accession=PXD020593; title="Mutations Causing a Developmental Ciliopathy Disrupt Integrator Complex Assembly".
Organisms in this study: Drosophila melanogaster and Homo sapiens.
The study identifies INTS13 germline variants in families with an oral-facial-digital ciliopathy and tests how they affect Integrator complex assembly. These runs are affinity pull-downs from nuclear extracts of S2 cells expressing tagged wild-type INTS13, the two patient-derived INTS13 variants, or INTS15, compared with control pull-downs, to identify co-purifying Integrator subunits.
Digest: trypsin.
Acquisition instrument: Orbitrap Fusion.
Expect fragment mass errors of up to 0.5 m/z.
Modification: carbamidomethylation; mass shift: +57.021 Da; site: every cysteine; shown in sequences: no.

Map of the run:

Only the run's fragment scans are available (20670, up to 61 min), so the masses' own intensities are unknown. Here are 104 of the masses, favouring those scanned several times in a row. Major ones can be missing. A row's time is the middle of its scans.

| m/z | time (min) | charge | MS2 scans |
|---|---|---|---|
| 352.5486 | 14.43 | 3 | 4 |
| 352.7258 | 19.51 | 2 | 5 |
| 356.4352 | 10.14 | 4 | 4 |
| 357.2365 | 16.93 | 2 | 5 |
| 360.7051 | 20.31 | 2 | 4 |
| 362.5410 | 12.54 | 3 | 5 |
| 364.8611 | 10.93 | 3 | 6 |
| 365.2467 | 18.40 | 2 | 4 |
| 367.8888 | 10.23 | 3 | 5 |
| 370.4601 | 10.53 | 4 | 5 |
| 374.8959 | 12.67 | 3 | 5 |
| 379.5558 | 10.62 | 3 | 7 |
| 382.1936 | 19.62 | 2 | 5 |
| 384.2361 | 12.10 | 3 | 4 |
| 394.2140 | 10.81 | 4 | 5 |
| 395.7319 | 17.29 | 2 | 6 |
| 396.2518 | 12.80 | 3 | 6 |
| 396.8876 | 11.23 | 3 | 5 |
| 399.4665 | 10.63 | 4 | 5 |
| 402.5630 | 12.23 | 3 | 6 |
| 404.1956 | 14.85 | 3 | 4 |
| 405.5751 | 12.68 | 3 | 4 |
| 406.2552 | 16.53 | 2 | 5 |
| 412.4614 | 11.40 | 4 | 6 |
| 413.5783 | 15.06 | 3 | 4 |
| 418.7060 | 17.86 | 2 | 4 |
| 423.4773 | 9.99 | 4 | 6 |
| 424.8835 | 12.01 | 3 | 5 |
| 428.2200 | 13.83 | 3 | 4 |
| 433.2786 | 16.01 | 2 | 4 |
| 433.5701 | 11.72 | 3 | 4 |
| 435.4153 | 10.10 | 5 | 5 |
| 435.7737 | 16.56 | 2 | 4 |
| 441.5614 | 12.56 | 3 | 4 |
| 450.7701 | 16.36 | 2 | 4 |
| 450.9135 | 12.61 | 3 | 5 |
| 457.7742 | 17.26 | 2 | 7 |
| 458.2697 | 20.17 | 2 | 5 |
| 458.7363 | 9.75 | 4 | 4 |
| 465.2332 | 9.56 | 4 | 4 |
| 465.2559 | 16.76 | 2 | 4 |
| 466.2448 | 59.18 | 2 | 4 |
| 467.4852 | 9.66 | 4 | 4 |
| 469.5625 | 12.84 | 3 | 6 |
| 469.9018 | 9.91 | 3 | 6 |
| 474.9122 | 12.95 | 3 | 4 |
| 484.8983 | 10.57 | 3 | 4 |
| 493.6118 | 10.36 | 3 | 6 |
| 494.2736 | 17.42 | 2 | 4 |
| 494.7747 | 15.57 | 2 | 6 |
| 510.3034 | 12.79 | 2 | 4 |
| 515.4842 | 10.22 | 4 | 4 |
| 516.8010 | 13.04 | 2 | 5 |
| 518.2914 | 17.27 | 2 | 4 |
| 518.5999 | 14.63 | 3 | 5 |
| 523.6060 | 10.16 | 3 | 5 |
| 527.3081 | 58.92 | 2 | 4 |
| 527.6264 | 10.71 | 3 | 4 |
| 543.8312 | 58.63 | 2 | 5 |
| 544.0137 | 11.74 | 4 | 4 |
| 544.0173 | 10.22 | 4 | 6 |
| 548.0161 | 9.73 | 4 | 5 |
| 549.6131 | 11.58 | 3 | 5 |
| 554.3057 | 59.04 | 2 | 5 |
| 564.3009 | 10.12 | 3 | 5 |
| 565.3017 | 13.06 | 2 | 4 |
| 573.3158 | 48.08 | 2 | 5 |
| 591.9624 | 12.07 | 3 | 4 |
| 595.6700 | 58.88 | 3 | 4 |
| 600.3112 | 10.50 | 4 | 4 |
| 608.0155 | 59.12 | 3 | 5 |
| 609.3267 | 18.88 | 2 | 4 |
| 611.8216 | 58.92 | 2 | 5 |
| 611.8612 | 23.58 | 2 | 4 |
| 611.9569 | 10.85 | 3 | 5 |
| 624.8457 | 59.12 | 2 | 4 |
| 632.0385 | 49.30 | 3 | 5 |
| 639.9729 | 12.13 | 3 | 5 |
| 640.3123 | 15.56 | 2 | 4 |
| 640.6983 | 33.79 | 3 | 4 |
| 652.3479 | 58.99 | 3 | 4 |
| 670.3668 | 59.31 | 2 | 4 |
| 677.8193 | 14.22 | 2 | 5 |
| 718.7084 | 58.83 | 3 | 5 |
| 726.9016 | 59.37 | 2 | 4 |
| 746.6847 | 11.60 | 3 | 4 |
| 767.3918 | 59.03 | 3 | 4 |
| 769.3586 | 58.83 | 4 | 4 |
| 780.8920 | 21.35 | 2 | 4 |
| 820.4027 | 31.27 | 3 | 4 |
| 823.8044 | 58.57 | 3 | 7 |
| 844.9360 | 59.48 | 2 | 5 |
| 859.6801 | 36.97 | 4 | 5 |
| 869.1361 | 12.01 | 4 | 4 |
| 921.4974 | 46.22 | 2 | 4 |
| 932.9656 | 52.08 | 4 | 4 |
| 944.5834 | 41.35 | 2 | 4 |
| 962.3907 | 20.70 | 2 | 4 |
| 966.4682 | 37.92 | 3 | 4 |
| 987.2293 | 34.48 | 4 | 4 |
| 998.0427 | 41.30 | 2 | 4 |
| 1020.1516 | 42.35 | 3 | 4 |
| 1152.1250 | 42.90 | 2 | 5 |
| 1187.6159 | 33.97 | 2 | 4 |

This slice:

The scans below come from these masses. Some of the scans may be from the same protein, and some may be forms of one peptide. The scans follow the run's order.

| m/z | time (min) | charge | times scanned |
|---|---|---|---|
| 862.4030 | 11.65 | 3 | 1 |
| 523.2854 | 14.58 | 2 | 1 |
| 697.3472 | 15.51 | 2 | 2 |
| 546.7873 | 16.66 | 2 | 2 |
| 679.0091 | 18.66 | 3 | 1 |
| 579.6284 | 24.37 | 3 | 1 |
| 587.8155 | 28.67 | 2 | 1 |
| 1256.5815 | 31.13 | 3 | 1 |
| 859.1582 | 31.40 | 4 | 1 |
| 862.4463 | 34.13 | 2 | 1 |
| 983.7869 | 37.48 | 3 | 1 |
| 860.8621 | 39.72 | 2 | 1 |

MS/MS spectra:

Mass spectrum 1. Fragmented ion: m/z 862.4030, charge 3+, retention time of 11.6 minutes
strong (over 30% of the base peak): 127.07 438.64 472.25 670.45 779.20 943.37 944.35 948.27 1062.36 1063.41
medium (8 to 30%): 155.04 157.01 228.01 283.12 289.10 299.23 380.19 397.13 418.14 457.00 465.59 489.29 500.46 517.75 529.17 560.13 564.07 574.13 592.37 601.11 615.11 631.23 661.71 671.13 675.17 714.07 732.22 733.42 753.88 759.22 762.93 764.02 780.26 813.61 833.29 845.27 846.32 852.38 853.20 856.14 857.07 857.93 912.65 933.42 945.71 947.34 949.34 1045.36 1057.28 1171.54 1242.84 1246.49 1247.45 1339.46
Potential peptides:
  RSASTATGTDNPSPANNPSQAAAEGGR - 99%
Peak annotations: [(289.10, "y3 +GGR"), (418.14, "y4 +E"), (489.29, "y5 +A"), (560.13, "y6 +A"), (631.23, "y7 +A"), (759.22, "y8 +Q"), (380.19, "y8++"), (846.32, "y9 +S"), (943.37, "y10 +P"), (472.25, "y10++"), (1057.28, "y11 +N"), (529.17, "y11++"), (1339.46, "y14 +PAN"), (670.45, "y14++"), (574.13, "b6"), (675.17, "b7 +T"), (732.22, "b8 +G"), (833.29, "b9 +T"), (948.27, "b10 +D"), (1062.36, "b11 +N"), (1246.49, "b13 +PS"), (157.01, "y1-H2O"), (1045.36, "b11-NH3"), (1171.54, "y12 or y25++"), (944.35, "y10 13C"), (949.34, "b10 13C"), (1063.41, "b11 13C"), (1247.45, "b13 13C")]

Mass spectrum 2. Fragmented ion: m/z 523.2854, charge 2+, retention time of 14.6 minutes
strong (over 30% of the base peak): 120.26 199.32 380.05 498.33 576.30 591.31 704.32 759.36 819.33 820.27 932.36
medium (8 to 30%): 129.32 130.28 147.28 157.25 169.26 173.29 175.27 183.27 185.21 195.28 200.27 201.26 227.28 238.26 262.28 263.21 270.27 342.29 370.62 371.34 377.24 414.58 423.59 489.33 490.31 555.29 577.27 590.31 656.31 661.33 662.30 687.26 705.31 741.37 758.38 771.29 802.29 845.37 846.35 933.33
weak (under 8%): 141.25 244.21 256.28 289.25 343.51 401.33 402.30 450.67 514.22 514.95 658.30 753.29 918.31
Potential peptides:
  ILDQSSINR - 99%
Peak annotations: [(175.27, "y1 +R"), (289.25, "y2 +N"), (402.30, "y3 +I"), (489.33, "y4 +S"), (576.30, "y5 +S"), (704.32, "y6 +Q"), (819.33, "y7 +D"), (932.36, "y8 +L"), (227.28, "b2 +IL"), (342.29, "b3 +D"), (401.33, "y7-H2O++"), (199.32, "a2"), (514.22, "parent-H2O++"), (577.27, "y5 13C"), (705.31, "y6 13C"), (820.27, "y7 13C")]

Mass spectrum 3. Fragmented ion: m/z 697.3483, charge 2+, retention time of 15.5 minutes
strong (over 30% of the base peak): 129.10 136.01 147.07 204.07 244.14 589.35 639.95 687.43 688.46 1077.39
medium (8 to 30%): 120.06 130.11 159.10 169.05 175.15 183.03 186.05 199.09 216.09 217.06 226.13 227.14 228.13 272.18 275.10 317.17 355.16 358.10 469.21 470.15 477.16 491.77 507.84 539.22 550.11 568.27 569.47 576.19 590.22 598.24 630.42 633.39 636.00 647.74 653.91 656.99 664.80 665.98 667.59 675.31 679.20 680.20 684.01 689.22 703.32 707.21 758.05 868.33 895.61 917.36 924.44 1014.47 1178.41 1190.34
Potential peptides:
  DTYGNRPLCIGK - 99%
Peak annotations: [(147.07, "y1 +K"), (204.07, "y2 +G"), (317.17, "y3 +I"), (477.16, "y4 +C"), (687.43, "y6 +PL"), (1014.47, "y9 +GNR"), (507.84, "y9++"), (589.35, "y10++ +Y"), (639.95, "y11++ +T"), (217.06, "b2 +DT"), (707.21, "b6"), (917.36, "b8 +PL"), (1077.39, "b9 +C"), (129.10, "y1-H2O"), (186.05, "y2-H2O"), (199.09, "b2-H2O"), (688.46, "parent-H2O++"), (136.01, "imm. Y")]

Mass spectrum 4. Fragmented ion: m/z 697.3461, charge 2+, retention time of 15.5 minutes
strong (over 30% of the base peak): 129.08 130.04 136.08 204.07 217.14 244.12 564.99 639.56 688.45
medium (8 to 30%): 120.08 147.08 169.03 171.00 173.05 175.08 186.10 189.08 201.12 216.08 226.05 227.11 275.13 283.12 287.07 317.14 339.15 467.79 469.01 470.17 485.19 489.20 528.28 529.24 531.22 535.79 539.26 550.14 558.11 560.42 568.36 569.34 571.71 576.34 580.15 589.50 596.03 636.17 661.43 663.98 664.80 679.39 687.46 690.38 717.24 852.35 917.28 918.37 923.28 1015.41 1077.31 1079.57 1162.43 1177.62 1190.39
The same precursor as scan 3 and at about the same time. Shared peaks include that scan's b2, b8, b9, y1, y2, y3, y6 and y10++.
Potential peptides:
  DTYGNRPLCIGK - 95%
Peak annotations: [(147.08, "y1 +K"), (204.07, "y2 +G"), (317.14, "y3 +I"), (687.46, "y6 +PLC"), (1177.62, "y10"), (589.50, "y10++"), (217.14, "b2 +DT"), (917.28, "b8"), (1077.31, "b9 +C"), (1190.39, "b10 +I"), (129.08, "y1-H2O"), (186.10, "y2-H2O"), (189.08, "a2"), (688.45, "parent-H2O++"), (136.08, "imm. Y")]

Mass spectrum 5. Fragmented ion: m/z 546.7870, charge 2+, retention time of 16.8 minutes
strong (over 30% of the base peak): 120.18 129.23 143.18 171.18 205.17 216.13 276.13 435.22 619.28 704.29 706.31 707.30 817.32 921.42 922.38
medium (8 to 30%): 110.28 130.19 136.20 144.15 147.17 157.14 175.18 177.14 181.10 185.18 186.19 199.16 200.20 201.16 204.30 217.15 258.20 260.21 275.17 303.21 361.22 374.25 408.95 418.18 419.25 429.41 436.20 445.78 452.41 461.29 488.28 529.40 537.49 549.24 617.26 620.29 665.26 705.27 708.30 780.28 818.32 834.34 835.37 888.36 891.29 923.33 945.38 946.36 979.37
Potential peptides:
  FGALSENVAGK - 99%
Peak annotations: [(147.17, "y1 +K"), (204.30, "y2 +G"), (275.17, "y3 +A"), (374.25, "y4 +V"), (488.28, "y5 +N"), (617.26, "y6 +E"), (704.29, "y7 +S"), (817.32, "y8 +L"), (888.36, "y9 +A"), (945.38, "y10 +G"), (205.17, "b2 +FG"), (276.13, "b3 +A"), (177.14, "a2"), (361.22, "a4"), (258.20, "b3-H2O or y3-NH3"), (705.27, "y7 13C")]

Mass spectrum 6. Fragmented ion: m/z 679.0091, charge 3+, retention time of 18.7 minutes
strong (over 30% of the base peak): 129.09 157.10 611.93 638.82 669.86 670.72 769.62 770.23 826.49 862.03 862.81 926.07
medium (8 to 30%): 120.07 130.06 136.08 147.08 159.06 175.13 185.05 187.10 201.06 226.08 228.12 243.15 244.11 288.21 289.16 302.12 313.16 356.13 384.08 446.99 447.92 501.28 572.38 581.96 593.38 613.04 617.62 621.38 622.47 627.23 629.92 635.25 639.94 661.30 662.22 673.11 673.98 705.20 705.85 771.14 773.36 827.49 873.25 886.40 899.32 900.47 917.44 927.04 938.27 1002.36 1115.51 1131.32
Potential peptides:
  ALQALEAANMVERHPDGGR - 99%
Peak annotations: [(175.13, "y1 +R"), (289.16, "y3 +GG"), (501.28, "y5 +PD"), (669.86, "y12++"), (446.99, "y12+++"), (705.20, "y13++ +A"), (769.62, "y14++ +E"), (826.49, "y15++ +L"), (862.03, "y16++ +A"), (926.07, "y17++ +Q"), (185.05, "b2 +AL"), (313.16, "b3 +Q"), (384.08, "b4 +A"), (157.10, "a2 or y1-H2O"), (673.11, "parent-H2O+++")]

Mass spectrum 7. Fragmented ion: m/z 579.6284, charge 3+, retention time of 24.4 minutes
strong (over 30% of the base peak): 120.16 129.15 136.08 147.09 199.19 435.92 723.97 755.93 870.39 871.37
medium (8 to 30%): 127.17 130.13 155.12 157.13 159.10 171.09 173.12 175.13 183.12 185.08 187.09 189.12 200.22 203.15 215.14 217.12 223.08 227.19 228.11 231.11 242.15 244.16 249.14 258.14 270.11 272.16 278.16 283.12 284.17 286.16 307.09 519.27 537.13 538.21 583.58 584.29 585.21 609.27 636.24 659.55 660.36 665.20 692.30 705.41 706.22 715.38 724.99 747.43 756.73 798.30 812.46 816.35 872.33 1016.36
Potential peptides:
  ILGATDSSGHLM(+15.99)FLMK - 99%
Peak annotations: [(147.09, "y1 +K"), (278.16, "y2 +M"), (798.30, "y6"), (692.30, "y12++"), (755.93, "y14++ +GA"), (812.46, "y15++ +L"), (227.19, "b2 +IL"), (284.17, "b3 +G"), (129.15, "y1-H2O"), (199.19, "a2"), (120.16, "imm. F")]

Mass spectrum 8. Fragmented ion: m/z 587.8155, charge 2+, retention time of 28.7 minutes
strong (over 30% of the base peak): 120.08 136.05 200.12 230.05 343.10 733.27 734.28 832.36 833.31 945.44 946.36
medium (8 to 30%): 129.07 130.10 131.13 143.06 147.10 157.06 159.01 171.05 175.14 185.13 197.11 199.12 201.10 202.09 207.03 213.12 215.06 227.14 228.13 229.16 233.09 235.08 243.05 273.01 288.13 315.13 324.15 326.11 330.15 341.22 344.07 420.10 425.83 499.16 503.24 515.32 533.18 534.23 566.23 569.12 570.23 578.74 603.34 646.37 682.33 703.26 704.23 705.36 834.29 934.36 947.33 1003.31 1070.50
Potential peptides:
  NDIVSLLNMR - 99%
Peak annotations: [(175.14, "y1 +R"), (420.10, "y3 +NM"), (533.18, "y4 +L"), (646.37, "y5 +L"), (733.27, "y6 +S"), (832.36, "y7 +V"), (945.44, "y8 +I"), (230.05, "b2 +ND"), (343.10, "b3 +I"), (157.06, "y1-H2O"), (288.13, "y2-H2O"), (326.11, "b3-NH3"), (315.13, "a3"), (578.74, "parent-H2O++"), (534.23, "y4 13C"), (734.28, "y6 13C"), (833.31, "y7 13C")]

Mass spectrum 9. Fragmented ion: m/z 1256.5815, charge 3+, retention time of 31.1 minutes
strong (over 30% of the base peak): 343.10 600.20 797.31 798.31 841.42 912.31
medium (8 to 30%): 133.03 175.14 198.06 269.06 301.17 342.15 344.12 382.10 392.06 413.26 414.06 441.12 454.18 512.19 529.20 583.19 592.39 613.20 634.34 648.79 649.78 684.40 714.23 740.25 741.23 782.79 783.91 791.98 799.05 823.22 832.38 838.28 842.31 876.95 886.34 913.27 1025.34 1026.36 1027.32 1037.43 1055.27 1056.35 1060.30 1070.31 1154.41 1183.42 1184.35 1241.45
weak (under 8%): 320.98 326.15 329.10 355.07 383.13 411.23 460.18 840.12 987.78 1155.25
Potential peptides:
  GVGLSTHSDSELIAQSLCCAPEDVSELDGPNWPAR - 99%
Peak annotations: [(175.14, "y1 +R"), (343.10, "y3 +PA"), (529.20, "y4 +W"), (740.25, "y6 +PN"), (797.31, "y7 +G"), (912.31, "y8 +D"), (1025.34, "y9 +L"), (1154.41, "y10 +E"), (1241.45, "y11 +S"), (841.42, "y15++"), (876.95, "y16++ +A"), (1070.31, "b11"), (1183.42, "b12 +L"), (592.39, "b12++"), (648.79, "b13++ +I"), (684.40, "b14++ +A"), (791.98, "b16++ +QS"), (326.15, "y3-NH3"), (512.19, "y4-NH3"), (741.23, "y6 13C"), (798.31, "y7 13C"), (913.27, "y8 13C"), (1026.36, "y9 13C"), (1155.25, "y10 13C"), (1184.35, "b12 13C")]

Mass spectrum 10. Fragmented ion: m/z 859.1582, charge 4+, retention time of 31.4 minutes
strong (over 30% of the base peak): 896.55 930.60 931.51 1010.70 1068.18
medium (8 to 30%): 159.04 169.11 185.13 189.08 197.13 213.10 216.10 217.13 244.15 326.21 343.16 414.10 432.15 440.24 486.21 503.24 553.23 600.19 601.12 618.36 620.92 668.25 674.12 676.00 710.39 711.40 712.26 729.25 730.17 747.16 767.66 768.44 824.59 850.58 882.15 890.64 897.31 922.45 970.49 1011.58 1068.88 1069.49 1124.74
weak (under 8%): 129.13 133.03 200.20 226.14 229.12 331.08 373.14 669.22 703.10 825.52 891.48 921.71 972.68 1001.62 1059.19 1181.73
Potential peptides:
  SENTWEPVENLDCPDLIANFEESLKNNKK - 99%
Peak annotations: [(503.24, "y4"), (676.00, "y11++"), (711.40, "y12++ +A"), (824.59, "y14++ +LI"), (882.15, "y15++ +D"), (930.60, "y16++ +P"), (620.92, "y16+++"), (1010.70, "y17++ +C"), (674.12, "y17+++"), (1068.18, "y18++ +D"), (1124.74, "y19++ +L"), (1181.73, "y20++ +N"), (896.55, "y23+++ +PVE"), (217.13, "b2 +SE"), (331.08, "b3 +N"), (432.15, "b4 +T"), (618.36, "b5 +W"), (747.16, "b6 +E"), (129.13, "y1-H2O"), (486.21, "y4-NH3"), (921.71, "y16-H2O++"), (1059.19, "y18-H2O++"), (414.10, "b4-H2O"), (600.19, "b5-H2O"), (729.25, "b6-H2O"), (189.08, "a2"), (159.04, "imm. W")]

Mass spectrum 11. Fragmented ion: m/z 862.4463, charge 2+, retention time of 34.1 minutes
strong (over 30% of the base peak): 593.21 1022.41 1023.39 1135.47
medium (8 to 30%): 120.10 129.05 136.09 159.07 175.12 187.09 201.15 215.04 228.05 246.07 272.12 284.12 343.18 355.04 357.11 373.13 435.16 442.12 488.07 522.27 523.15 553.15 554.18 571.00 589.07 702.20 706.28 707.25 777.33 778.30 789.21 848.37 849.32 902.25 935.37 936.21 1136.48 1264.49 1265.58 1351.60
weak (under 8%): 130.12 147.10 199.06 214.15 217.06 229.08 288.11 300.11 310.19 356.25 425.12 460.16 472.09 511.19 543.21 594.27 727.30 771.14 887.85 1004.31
Potential peptides:
  DVSASEISSAAIASFIR - 99%
Peak annotations: [(175.12, "y1 +R"), (288.11, "y2 +I"), (435.16, "y3 +F"), (522.27, "y4 +S"), (593.21, "y5 +A"), (706.28, "y6 +I"), (777.33, "y7 +A"), (848.37, "y8 +A"), (425.12, "y8++"), (935.37, "y9 +S"), (1022.41, "y10 +S"), (1135.47, "y11 +I"), (1264.49, "y12 +E"), (1351.60, "y13 +S"), (215.04, "b2 +DV"), (373.13, "b4 +SA"), (460.16, "b5 +S"), (589.07, "b6 +E"), (702.20, "b7 +I"), (789.21, "b8 +S"), (1004.31, "y10-H2O"), (284.12, "b3-H2O"), (355.04, "b4-H2O"), (442.12, "b5-H2O"), (771.14, "b8-H2O"), (187.09, "a2"), (120.10, "imm. F"), (523.15, "y4 13C"), (594.27, "y5 13C"), (707.25, "y6 13C"), (778.30, "y7 13C"), (849.32, "y8 13C"), (936.21, "y9 13C"), (1023.39, "y10 13C"), (1136.48, "y11 13C"), (1265.58, "y12 13C")]

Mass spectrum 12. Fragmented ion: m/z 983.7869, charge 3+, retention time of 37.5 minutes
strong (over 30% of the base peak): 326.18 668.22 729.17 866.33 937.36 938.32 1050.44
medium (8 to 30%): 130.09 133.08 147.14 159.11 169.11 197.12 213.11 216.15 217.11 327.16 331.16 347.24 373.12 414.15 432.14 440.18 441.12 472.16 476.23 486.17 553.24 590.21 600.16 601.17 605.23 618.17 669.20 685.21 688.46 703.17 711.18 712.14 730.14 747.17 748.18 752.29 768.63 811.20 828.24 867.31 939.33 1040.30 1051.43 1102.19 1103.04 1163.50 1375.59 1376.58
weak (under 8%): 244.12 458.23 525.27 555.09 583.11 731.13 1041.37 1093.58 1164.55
Compared with scan 10, the neutral mass is about 484.26 Da lighter. Shared peaks include scan 10's b3, b4, b5 and b6. Shifted by that mass, divided by the ion's charge: that scan's y16++ to 688.46 (y12++ here), y17++ to 768.63 (y13++ here).
Potential peptides:
  SENTWEPVENLDCPDLIANFEESLK - 99%
Peak annotations: [(147.14, "y1 +K"), (347.24, "y3 +SL"), (476.23, "y4 +E"), (605.23, "y5 +E"), (752.29, "y6 +F"), (866.33, "y7 +N"), (937.36, "y8 +A"), (1050.44, "y9 +I"), (1163.50, "y10 +L"), (1375.59, "y12 +PD"), (688.46, "y12++"), (768.63, "y13++ +C"), (1102.19, "y19++"), (331.16, "b3 +SEN"), (432.14, "b4 +T"), (618.17, "b5 +W"), (747.17, "b6 +E"), (458.23, "y4-H2O"), (414.15, "b4-H2O"), (600.16, "b5-H2O"), (729.17, "b6-H2O"), (590.21, "a5"), (159.11, "imm. W"), (748.18, "b6 13C"), (867.31, "y7 13C"), (938.32, "y8 13C"), (1051.43, "y9 13C"), (1164.55, "y10 13C"), (1376.58, "y12 13C")]

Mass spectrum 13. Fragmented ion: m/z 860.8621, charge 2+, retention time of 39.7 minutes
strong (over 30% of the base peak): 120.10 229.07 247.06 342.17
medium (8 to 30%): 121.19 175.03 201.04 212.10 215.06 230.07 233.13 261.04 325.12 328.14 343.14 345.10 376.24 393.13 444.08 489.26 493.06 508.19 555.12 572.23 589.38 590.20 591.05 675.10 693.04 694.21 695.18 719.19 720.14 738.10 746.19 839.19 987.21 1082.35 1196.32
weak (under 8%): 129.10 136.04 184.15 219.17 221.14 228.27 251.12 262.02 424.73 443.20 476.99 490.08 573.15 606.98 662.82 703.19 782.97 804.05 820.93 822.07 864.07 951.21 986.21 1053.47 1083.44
Potential peptides:
  NNIFTFDDDNMFLD - 99%
Peak annotations: [(247.06, "y2 +LD"), (229.07, "b2 +NN"), (342.17, "b3 +I"), (489.26, "b4 +F"), (590.20, "b5 +T"), (1082.35, "b9"), (1196.32, "b10 +N"), (376.24, "y3-H2O"), (508.19, "y4-NH3"), (212.10, "b2-NH3"), (325.12, "b3-NH3"), (572.23, "b5-H2O"), (201.04, "a2"), (120.10, "imm. F"), (1083.44, "b9 13C")]

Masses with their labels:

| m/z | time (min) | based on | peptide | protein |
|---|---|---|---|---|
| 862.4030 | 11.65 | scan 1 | RSASTATGTDNPSPANNPSQAAAEGGR | Iru |
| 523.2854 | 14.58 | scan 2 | ILDQSSINR | shv |
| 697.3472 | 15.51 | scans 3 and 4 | DTYGNRPLCIGK | Prat |
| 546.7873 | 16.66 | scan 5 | FGALSENVAGK | Prat |
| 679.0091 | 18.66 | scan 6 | ALQALEAANMVERHPDGGR | RpS19b |
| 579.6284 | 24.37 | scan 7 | ILGATDSSGHLM(+15.99)FLMK | HP1b |
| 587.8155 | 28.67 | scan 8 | NDIVSLLNMR | Iru |
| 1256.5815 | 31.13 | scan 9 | GVGLSTHSDSELIAQSLCCAPEDVSELDGPNWPAR | Prat |
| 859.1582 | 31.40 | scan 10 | SENTWEPVENLDCPDLIANFEESLKNNKK | HP1b |
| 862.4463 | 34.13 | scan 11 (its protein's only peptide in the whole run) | DVSASEISSAAIASFIR | 1-phosphatidylinositol 4,5-bisphosphate phosphodiesterase gamma (Q9VXH3) (rests on one peptide) |
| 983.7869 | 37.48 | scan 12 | SENTWEPVENLDCPDLIANFEESLK | HP1b |
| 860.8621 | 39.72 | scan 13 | NNIFTFDDDNMFLD | Iru |

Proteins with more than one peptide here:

- Scans 1, 8 and 13: 3 peptides of E3 ubiquitin-protein ligase Iruka (Iru, Q9VHI7). These scans cover residues 98-107, 328-354 and 367-380 of its 380 residues.
- Scans 3, 4, 5 and 9: 3 peptides of Amidophosphoribosyltransferase (Prat, Q27601). These scans cover residues 180-214, 241-252 and 414-424 of its 546 residues.
- Scans 7, 10 and 12: 3 peptides of GM01918p (HP1b, Q95SE0). These scans cover residues 31-59 and 104-119 of its 240 residues.